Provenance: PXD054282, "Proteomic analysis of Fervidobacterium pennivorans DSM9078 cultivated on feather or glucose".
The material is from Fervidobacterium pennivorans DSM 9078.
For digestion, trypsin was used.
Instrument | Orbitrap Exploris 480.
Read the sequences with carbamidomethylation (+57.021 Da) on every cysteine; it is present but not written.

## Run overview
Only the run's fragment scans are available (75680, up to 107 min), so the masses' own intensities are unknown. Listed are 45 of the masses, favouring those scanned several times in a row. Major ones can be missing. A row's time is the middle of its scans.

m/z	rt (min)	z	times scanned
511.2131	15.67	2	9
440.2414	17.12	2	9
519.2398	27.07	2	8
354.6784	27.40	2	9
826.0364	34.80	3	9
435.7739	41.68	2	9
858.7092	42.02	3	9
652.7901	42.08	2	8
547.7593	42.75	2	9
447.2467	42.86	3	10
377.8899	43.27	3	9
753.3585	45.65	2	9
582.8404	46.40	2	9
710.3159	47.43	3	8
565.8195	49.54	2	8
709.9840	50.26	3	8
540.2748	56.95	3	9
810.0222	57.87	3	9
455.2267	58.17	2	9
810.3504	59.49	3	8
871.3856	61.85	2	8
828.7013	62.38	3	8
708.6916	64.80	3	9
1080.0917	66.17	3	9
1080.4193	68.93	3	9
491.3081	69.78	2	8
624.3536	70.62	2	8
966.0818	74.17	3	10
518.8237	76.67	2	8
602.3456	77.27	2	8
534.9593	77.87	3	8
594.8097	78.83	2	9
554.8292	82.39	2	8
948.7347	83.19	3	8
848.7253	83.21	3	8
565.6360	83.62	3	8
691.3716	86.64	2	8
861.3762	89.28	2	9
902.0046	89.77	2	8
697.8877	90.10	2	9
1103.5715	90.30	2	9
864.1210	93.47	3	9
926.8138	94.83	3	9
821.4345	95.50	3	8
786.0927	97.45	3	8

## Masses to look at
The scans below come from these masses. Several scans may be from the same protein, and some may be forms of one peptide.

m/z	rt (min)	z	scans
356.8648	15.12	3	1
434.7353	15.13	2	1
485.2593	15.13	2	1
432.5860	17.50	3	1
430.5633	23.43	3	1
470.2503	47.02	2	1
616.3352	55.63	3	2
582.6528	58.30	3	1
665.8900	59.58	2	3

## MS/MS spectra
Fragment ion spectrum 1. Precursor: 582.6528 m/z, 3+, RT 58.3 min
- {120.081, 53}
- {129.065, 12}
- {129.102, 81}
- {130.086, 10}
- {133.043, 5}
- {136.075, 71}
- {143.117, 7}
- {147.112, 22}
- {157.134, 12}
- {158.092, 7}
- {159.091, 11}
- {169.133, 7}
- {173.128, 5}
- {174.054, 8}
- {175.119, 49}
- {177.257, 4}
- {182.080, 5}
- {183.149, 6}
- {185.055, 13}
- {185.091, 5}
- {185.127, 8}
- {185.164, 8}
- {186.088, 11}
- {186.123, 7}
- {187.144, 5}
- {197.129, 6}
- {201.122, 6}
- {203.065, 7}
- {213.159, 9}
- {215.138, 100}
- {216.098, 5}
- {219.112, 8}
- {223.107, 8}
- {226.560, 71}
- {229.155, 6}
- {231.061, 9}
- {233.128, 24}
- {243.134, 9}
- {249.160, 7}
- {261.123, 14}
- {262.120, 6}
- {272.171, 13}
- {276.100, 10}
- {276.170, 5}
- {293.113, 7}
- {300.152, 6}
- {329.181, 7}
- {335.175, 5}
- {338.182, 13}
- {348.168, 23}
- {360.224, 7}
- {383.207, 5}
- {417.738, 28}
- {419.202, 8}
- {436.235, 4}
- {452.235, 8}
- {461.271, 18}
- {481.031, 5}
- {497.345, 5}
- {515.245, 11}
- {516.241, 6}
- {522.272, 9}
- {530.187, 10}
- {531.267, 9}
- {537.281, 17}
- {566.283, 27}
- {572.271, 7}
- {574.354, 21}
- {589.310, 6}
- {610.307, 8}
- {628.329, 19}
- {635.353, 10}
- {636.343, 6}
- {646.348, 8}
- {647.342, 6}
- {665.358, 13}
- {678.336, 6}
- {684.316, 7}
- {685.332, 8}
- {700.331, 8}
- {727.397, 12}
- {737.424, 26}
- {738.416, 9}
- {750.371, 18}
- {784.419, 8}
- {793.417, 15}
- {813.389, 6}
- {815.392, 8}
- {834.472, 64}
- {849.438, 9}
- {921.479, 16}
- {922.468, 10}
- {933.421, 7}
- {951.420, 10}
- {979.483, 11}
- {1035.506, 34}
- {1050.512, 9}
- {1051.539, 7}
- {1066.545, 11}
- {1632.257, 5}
ID: DDGKVLVGQPYLTNVK (prob. 0.99)
Source protein: Large ribosomal subunit protein bL21 (rplU, H9U9R0)
Ions assigned: 129.102 y(1)-18; 136.075 immonium Y; 834.472 y(7); 417.738 y(7)^2; 737.424 y(6); 147.112 y(1); 574.354 y(5); 628.329 b(6); 461.271 y(4); 727.397 b(7); 515.245 b(5); 130.086 y(1)-17; 231.061 b(2); 784.419 b(8); 329.181 int. LTN; 360.224 y(3); 203.065 a(2); 229.155 y(2)-17

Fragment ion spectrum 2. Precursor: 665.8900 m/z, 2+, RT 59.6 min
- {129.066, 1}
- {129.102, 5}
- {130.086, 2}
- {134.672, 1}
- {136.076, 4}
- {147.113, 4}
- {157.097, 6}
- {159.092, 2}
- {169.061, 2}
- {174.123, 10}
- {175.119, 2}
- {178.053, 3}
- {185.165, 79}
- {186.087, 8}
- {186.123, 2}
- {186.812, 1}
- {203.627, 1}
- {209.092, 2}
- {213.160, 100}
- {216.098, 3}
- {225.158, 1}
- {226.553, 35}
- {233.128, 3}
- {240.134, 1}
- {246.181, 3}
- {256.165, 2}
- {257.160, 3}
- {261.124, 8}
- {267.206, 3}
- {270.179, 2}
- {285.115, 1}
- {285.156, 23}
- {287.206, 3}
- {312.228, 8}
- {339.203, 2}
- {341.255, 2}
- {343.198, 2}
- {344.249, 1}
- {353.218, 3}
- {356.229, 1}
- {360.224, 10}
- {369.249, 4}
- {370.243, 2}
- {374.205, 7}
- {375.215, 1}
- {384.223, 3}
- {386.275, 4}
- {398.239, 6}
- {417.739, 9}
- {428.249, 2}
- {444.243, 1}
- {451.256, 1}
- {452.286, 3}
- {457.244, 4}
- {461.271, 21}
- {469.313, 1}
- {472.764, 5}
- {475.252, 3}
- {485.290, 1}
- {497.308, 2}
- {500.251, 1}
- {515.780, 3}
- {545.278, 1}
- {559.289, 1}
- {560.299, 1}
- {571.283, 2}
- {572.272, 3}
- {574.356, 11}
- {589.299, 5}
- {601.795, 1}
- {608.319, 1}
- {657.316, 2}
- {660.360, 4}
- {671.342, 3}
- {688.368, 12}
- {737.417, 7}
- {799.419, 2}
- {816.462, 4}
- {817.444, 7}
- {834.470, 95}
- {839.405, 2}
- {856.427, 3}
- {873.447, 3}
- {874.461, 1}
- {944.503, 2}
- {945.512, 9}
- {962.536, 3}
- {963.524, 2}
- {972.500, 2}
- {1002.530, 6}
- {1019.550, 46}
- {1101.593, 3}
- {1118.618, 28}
Against scan 1, the neutral mass is about 415.17 Da lighter. Shared peaks include scan 1's y(1), y(3), y(4), y(5), y(6), y(7) and y(7)^2. Shifted by that mass: that scan's b(6) to 213.160 (b(2) here), b(7) to 312.228 (b(3) here), b(8) to 369.249 (b(4) here).
ID: VLVGQPYLTNVK (prob. 0.99)
Source protein: Large ribosomal subunit protein bL21 (rplU, H9U9R0)
Ions assigned: 213.160 b(2); 834.470 y(7); 185.165 a(2); 1019.550 y(9); 1118.618 y(10); 285.156 int. VGQ; 461.271 y(4); 688.368 int. PYLTNV; 574.356 y(5); 360.224 y(3); 417.739 y(7)^2; 261.124 int. PY; 312.228 b(3); 186.087 int. GQ; 737.417 y(6); 817.444 y(7)-17; 374.205 int. PYL; 398.239 int. LVGQ; 1002.530 y(9)-17; 157.097 int. VG; 472.764 y(8)-18^2; 589.299 int. PYLTN; 129.102 y(1)-18; 136.076 immonium Y; 147.113 y(1); 369.249 b(4); 816.462 y(7)-18; 216.098 int. TN; 233.128 int. PY-28; 1101.593 y(10)-17; 246.181 y(2); 475.252 int. PYLT; 962.536 y(8); 497.308 b(5); 270.179 int. LVG; 428.249 int. LTNV; 130.086 y(1)-17; 341.255 a(4); 343.198 y(3)-17; 444.243 y(4)-17; 469.313 a(5)

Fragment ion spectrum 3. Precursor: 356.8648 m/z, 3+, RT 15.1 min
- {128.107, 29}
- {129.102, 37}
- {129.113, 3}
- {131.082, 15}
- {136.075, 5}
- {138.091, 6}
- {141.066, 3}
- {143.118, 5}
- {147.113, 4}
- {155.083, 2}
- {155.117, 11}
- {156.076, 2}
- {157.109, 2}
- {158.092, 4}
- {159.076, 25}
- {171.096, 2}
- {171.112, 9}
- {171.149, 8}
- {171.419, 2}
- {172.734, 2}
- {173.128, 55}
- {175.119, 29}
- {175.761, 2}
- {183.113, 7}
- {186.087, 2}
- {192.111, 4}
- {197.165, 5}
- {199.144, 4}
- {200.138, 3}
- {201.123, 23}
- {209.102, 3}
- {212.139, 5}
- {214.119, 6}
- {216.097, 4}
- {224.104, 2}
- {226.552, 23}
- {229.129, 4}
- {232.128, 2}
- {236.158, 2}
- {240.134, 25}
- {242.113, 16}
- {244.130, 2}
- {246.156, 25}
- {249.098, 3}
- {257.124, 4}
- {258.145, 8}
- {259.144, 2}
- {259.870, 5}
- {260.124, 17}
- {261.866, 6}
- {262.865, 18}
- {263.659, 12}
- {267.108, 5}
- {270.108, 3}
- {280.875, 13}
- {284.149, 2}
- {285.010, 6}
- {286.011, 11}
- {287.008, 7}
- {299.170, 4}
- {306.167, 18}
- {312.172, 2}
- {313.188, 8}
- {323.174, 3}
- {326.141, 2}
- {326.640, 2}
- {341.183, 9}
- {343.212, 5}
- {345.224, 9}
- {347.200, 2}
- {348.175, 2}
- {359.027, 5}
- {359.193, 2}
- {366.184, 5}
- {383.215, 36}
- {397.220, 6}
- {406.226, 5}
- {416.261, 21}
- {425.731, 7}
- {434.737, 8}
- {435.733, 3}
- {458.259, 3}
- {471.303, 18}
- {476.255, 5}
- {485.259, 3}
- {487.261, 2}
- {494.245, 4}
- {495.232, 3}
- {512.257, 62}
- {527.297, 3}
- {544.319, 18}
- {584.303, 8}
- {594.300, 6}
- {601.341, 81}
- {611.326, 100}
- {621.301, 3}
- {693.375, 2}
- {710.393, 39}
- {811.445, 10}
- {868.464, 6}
ID: VTGTVVEHAR (prob. 0.99)
Source protein: Large ribosomal subunit protein bL21 (rplU, H9U9R0)
Ions assigned: 611.326 y(5); 512.257 y(4); 173.128 a(2); 710.393 y(6); 383.215 y(3); 175.119 y(1); 240.134 b(3)-18; 159.076 int. TG; 246.156 y(2); 201.123 b(2); 306.167 y(5)^2; 260.124 int. TGT; 242.113 int. TGT-18; 131.082 int. TG-28; 811.445 y(7); 341.183 b(4)-18; 434.737 y(8)^2; 258.145 b(3); 171.149 int. VV-28; 425.731 y(8)-18^2; 183.113 b(2)-18; 868.464 y(8); 397.220 y(7)-18^2; 594.300 y(5)-17; 476.255 y(9)-18^2; 406.226 y(7)^2; 267.108 int. EH; 199.144 int. VV; 158.092 y(1)-17; 494.245 y(4)-18; 229.129 y(2)-17; 192.111 y(3)^2; 141.066 int. TG-18; 209.102 int. HA; 495.232 y(4)-17; 129.113 immonium R; 485.259 y(9)^2; 249.098 int. EH-18; 458.259 b(5); 359.193 b(4); 157.109 y(1)-18
Probable co-eluting peptide: IGQAVAR, charge 2, m/z 357.72; its peaks: 171.112 b(2); 299.170 b(3); 345.224 y(3); 416.261 y(4); 544.319 y(5); 601.341 y(6)

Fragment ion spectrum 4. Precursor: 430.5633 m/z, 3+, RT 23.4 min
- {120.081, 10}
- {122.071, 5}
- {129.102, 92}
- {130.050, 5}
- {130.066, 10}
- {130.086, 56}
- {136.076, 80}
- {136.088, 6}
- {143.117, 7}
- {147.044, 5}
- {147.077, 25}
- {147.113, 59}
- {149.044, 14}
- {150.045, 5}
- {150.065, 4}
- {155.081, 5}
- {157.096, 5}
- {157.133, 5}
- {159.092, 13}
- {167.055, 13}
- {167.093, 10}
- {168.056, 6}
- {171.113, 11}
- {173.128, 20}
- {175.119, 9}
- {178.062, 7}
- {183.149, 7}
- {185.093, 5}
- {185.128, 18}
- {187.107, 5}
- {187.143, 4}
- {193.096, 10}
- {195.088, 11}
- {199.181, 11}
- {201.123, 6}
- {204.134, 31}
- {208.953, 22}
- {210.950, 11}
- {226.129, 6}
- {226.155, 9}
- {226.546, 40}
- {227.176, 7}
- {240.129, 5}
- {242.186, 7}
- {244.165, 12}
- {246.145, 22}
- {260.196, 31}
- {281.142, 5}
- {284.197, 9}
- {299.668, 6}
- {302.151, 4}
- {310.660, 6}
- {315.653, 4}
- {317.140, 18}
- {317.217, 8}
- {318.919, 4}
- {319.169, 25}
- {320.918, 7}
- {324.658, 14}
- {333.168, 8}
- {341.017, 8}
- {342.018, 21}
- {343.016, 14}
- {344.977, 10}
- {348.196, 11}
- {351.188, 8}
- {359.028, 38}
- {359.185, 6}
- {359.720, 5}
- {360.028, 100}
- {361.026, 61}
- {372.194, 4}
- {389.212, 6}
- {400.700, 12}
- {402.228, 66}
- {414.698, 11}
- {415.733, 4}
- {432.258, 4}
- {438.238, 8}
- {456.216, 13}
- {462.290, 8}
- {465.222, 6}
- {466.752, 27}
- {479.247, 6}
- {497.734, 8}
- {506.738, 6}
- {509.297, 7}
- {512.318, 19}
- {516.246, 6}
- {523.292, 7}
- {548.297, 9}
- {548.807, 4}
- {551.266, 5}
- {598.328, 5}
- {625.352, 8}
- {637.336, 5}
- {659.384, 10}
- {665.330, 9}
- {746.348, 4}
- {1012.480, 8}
ID: GHRQWYTTIK (prob. 0.99)
Source protein: Large ribosomal subunit protein bL21 (rplU, H9U9R0)
Ions assigned: 129.102 y(1)-18; 136.076 immonium Y; 147.113 y(1); 130.086 y(1)-17; 260.196 y(2); 324.658 b(5)-17^2; 159.092 immonium W; 456.216 b(7)-18^2; 414.698 b(6)^2; 195.088 b(2); 167.093 a(2); 665.330 b(5); 548.297 y(8)^2; 625.352 y(5); 1012.480 b(8)-18; 351.188 b(3); 333.168 b(5)^2; 462.290 y(4); 242.186 y(2)-18; 465.222 b(7)^2; 479.247 b(4); 506.738 b(8)-18^2; 240.129 b(4)^2

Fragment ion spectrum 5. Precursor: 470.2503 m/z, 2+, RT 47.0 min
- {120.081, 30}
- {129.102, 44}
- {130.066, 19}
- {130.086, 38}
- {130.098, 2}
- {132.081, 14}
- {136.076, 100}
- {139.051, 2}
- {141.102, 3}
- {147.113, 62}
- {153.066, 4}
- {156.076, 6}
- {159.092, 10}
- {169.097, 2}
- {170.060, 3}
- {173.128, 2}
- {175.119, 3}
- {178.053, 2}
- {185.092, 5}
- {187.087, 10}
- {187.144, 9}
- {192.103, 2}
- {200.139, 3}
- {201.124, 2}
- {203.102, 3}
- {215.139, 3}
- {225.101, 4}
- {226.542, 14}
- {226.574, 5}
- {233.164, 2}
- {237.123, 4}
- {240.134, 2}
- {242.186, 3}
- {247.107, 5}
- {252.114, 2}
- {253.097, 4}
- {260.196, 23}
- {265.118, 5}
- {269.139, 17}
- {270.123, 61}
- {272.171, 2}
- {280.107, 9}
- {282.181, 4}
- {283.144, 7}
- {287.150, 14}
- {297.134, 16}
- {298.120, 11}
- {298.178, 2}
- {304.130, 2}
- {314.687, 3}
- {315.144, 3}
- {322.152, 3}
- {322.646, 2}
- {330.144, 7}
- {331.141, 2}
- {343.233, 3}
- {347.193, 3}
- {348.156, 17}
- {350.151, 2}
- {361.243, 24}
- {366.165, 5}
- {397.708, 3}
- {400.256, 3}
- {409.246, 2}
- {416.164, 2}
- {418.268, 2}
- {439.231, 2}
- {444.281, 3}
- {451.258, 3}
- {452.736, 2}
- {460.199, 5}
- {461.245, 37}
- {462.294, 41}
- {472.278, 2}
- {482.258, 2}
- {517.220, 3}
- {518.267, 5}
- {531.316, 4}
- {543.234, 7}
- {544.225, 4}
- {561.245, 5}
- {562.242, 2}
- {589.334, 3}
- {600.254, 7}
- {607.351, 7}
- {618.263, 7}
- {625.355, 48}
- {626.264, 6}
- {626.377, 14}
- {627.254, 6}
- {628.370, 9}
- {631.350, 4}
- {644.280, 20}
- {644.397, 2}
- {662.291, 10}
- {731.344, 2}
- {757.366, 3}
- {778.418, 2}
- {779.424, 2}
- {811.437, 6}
Against scan 4, this peptide measures about 350.18 Da lighter. Recurring here: that scan's y(1), y(2), y(4) and y(5). Shifted by that mass: that scan's b(5) to 315.144 (b(2) here).
ID: QWYTTIK (prob. 0.99)
Source protein: Large ribosomal subunit protein bL21 (rplU, H9U9R0)
Ions assigned: 136.076 immonium Y; 147.113 y(1); 625.355 y(5); 129.102 y(1)-18; 462.294 y(4); 130.086 y(1)-17; 461.245 precursor-18^2; 361.243 y(3); 260.196 y(2); 348.156 int. YTT-18; 297.134 b(2)-18; 287.150 a(2); 298.120 b(2)-17; 159.092 immonium W; 662.291 b(5)-18; 187.144 int. TI-28; 607.351 y(5)-18; 811.437 y(6); 247.107 int. YT-18; 460.199 b(3)-18; 366.165 int. YTT; 561.245 b(4)-18; 265.118 int. YT; 185.092 int. TT-18; 237.123 int. YT-28; 444.281 y(4)-18; 215.139 int. TI; 397.708 y(6)-17^2; 242.186 y(2)-18; 203.102 int. TT; 322.152 int. WY-28; 315.144 b(2); 343.233 y(3)-18; 350.151 int. WY

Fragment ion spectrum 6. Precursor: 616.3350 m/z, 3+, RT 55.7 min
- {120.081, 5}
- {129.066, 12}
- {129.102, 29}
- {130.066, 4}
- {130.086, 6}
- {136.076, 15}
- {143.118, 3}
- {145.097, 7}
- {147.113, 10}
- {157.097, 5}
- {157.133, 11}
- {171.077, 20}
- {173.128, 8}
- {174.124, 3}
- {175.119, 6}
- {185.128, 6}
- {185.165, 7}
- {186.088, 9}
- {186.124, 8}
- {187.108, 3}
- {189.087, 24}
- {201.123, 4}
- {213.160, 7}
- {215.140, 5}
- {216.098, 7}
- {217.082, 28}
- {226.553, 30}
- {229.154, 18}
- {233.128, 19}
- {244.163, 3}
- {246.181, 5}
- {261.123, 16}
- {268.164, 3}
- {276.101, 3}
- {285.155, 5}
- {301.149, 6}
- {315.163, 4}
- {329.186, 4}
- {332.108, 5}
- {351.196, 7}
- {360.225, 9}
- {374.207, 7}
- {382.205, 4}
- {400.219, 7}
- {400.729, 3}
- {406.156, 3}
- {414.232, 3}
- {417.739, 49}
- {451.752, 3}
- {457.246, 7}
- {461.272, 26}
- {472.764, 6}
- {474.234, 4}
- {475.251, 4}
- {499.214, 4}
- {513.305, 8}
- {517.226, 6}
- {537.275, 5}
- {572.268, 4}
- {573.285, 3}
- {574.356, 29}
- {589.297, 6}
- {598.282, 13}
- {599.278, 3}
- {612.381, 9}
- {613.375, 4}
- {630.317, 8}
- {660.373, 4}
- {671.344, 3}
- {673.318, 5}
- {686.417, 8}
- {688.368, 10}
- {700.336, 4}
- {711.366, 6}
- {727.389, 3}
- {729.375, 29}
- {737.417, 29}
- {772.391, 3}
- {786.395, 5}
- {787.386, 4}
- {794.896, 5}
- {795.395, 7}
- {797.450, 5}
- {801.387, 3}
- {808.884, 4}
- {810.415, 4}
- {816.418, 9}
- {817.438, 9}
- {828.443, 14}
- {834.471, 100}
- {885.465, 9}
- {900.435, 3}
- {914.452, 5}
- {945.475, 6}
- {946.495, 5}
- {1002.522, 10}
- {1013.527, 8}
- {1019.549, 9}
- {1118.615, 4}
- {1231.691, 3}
Against scan 1, this peptide measures about 101.05 Da heavier. The peaks in common include scan 1's y(1), y(3), y(4), y(5), y(6), y(7) and y(7)^2. Shifted by that mass: scan 1's b(2) to 332.108 (b(3) here), b(6) to 729.375 (b(7) here), b(7) to 828.443 (b(8) here), b(8) to 885.465 (b(9) here).
ID: TDDGKVLVGQPYLTNVK (prob. 0.99)
Source protein: Large ribosomal subunit protein bL21 (rplU, H9U9R0)
Ions assigned: 834.471 y(7); 417.739 y(7)^2; 129.102 y(1)-18; 574.356 y(5); 729.375 b(7); 737.417 y(6); 217.082 b(2); 461.272 y(4); 189.087 a(2); 233.128 int. PY-28; 229.154 y(2)-17; 261.123 int. PY; 136.076 immonium Y; 828.443 b(8); 598.282 b(6)-18; 147.113 y(1); 688.368 int. PYLTNV; 1002.522 y(9)-17; 1019.549 y(9); 817.438 y(7)-17; 360.225 y(3); 186.088 int. GQ; 885.465 b(9); 186.124 int. GK; 1013.527 b(10); 213.160 int. VL; 400.219 int. DGKV; 374.207 int. PYL; 185.165 int. VL-28; 216.098 int. TN; 589.297 int. PYLTN; 517.226 b(5); 711.366 b(7)-18; 472.764 y(8)-18^2; 301.149 int. DGK; 130.086 y(1)-17; 246.181 y(2); 332.108 b(3); 215.140 int. LT; 157.097 int. VG; 285.155 int. VGQ; 382.205 int. VGQP; 475.251 int. PYLT; 499.214 b(5)-18; 1118.615 y(10); 315.163 int. TNV; 1231.691 y(11)

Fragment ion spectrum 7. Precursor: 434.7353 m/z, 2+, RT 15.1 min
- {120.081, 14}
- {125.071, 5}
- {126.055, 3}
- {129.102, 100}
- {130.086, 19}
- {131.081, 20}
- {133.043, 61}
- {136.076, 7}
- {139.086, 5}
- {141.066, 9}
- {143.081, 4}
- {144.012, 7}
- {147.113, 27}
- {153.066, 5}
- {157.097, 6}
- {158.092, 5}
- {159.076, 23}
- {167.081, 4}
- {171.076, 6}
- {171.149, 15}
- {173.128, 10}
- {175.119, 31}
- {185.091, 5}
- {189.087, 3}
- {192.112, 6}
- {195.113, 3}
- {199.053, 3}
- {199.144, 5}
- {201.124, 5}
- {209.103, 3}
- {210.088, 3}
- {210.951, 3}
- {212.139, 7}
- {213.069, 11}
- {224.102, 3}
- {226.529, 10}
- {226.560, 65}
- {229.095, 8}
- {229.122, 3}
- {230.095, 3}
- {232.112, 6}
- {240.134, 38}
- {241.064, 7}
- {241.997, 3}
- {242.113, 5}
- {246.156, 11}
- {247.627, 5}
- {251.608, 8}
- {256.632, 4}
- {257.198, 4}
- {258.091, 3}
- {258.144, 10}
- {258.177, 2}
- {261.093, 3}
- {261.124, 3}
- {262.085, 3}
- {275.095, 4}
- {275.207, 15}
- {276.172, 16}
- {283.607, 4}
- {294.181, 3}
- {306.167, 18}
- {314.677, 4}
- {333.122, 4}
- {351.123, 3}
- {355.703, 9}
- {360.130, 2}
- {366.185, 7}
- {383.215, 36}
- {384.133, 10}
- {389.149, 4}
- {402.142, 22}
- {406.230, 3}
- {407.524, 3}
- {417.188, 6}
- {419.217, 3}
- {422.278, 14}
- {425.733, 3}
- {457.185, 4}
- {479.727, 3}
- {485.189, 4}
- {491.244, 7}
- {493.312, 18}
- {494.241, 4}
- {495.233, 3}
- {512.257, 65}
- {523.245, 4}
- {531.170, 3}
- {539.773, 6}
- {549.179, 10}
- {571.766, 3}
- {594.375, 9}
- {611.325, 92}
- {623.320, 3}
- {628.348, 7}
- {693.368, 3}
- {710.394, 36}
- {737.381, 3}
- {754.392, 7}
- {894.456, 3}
Compared with scan 3, the neutral mass is about 200.12 Da lighter. The peaks in common include that scan's y(1), y(2), y(3), y(4), y(5), y(5)^2 and y(6). Shifted by that mass: that scan's b(4) to 159.076 (b(2) here), b(5) to 258.144 (b(3) here).
ID: GTVVEHAR (prob. 0.99)
Source protein: Large ribosomal subunit protein bL21 (rplU, H9U9R0)
Ions assigned: 611.325 y(5); 512.257 y(4); 240.134 b(3)-18; 383.215 y(3); 710.394 y(6); 175.119 y(1); 159.076 b(2); 131.081 a(2); 306.167 y(5)^2; 246.156 y(2); 258.144 b(3); 355.703 y(6)^2; 141.066 b(2)-18; 366.185 y(3)-17; 247.627 y(4)-18^2; 158.092 y(1)-17; 256.632 y(4)^2; 623.320 b(6); 495.233 y(4)-17; 693.368 y(6)-17; 425.733 precursor-18^2

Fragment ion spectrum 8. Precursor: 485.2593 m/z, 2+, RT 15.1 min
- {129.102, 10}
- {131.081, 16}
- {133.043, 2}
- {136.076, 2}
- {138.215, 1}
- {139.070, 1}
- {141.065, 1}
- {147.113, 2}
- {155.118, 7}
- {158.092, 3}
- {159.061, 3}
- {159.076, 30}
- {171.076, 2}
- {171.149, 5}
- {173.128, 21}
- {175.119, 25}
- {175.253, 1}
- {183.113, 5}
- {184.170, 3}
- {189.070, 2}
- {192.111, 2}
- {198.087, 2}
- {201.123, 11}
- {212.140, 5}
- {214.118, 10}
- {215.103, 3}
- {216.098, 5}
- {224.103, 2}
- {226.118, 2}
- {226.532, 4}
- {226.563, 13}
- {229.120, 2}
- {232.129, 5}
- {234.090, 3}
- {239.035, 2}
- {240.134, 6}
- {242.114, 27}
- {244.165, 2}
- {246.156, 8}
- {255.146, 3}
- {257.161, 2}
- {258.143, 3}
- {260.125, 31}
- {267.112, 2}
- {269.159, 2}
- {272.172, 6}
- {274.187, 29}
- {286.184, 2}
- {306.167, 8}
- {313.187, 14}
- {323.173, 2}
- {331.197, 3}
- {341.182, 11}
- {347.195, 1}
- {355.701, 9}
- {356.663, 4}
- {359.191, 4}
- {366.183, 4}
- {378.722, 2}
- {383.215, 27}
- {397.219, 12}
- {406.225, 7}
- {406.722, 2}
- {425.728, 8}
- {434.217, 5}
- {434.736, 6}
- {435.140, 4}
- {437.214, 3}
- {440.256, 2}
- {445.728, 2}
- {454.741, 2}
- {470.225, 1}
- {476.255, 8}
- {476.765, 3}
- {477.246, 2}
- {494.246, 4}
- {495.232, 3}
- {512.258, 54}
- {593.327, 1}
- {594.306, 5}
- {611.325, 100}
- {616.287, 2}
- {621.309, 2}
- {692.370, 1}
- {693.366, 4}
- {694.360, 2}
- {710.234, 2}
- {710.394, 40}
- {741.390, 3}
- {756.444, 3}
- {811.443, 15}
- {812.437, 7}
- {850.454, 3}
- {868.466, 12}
Compared with scan 3, this peptide measures about 99.07 Da lighter. Recurring here: scan 3's y(4), y(5), y(5)^2, y(6), y(7), y(7)^2, y(8) and y(8)^2. Moved by the same mass: scan 3's b(3) to 159.076 (b(2) here), b(4) to 260.125 (b(3) here), b(5) to 359.191 (b(4) here).
ID: TGTVVEHAR (prob. 0.99)
Source protein: Large ribosomal subunit protein bL21 (rplU, H9U9R0)
Ions assigned: 611.325 y(5); 512.258 y(4); 710.394 y(6); 260.125 b(3); 159.076 b(2); 242.114 b(3)-18; 383.215 y(3); 175.119 y(1); 173.128 int. TV-28; 131.081 a(2); 811.443 y(7); 868.466 y(8); 397.219 y(7)-18^2; 201.123 int. TV; 341.182 b(4)-18; 355.701 y(6)^2; 476.255 precursor-18^2; 246.156 y(2); 425.728 y(8)-18^2; 306.167 y(5)^2; 406.225 y(7)^2; 240.134 int. GTV-18; 434.736 y(8)^2; 183.113 int. TV-18; 232.129 a(3); 359.191 b(4); 494.246 y(4)-18; 693.366 y(6)-17; 331.197 a(4); 158.092 y(1)-17; 437.214 int. VEHA; 495.232 y(4)-17; 258.143 int. GTV; 850.454 y(8)-18; 229.120 int. VE; 141.065 b(2)-18

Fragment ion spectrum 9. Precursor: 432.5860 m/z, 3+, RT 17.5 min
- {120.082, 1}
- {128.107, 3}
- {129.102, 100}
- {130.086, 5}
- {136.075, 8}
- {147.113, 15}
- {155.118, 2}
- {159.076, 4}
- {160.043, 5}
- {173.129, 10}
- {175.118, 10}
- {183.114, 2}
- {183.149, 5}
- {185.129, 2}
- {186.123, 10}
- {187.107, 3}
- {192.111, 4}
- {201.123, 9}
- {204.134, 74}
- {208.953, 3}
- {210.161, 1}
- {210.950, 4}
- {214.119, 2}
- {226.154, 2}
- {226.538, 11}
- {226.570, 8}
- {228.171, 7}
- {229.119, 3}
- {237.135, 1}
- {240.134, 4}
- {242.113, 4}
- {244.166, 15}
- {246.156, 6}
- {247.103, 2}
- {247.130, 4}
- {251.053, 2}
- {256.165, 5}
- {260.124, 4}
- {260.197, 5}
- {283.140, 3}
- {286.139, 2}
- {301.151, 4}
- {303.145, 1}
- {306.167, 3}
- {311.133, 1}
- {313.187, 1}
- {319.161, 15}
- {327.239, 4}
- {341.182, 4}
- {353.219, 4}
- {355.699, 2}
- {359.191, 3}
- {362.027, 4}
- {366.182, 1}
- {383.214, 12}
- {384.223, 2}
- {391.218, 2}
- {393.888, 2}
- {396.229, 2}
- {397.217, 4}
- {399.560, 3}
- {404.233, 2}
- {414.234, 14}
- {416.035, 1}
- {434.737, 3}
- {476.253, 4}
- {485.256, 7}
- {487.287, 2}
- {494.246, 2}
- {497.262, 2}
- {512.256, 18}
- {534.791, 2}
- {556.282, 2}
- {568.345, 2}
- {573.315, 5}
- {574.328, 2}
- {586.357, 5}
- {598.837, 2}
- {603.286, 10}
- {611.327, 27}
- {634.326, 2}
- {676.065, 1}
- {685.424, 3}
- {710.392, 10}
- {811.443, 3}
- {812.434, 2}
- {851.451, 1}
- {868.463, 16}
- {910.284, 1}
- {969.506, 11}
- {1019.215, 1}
Compared with scan 3, this peptide measures about 227.16 Da heavier. The peaks in common include scan 3's y(4), y(5), y(5)^2, y(6), y(7), y(8), y(8)^2 and y(9)^2. Moved by the same mass: that scan's b(4) to 586.357 (b(6) here), b(5) to 685.424 (b(7) here).
ID: VKVTGTVVEHAR (prob. 0.99)
Source protein: Large ribosomal subunit protein bL21 (rplU, H9U9R0)
Ions assigned: 611.327 y(5); 512.256 y(4); 868.463 y(8); 383.214 y(3); 969.506 y(9); 175.118 y(1); 710.392 y(6); 485.256 y(9)^2; 228.171 b(2); 246.156 y(2); 586.357 b(6); 476.253 y(9)-18^2; 242.113 int. TGT-18; 260.124 int. TGT; 192.111 y(3)^2; 397.217 y(7)-18^2; 327.239 b(3); 811.443 y(7); 685.424 b(7); 306.167 y(5)^2; 434.737 y(8)^2; 359.191 int. VTGT; 399.560 y(11)^3; 355.699 y(6)^2; 494.246 y(4)-18; 598.837 y(11)^2; 568.345 b(6)-18; 155.118 b(3)-18^2; 534.791 y(10)^2; 210.161 b(2)-18; 366.182 y(3)-17

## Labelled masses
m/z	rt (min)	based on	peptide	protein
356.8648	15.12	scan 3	VTGTVVEHAR	rplU
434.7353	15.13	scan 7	GTVVEHAR	rplU
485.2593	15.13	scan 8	TGTVVEHAR	rplU
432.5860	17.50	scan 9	VKVTGTVVEHAR	rplU
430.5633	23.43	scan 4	GHRQWYTTIK	rplU
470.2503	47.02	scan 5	QWYTTIK	rplU
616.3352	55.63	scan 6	TDDGKVLVGQPYLTNVK	rplU
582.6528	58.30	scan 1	DDGKVLVGQPYLTNVK	rplU
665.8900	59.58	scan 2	VLVGQPYLTNVK	rplU

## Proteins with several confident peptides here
- Scans 1, 2, 3, 4, 5, 6, 7, 8 and 9: 9 peptides of Large ribosomal subunit protein bL21 (rplU, H9U9R0). These scans cover residues 43-69 and 89-98 of its 105 residues.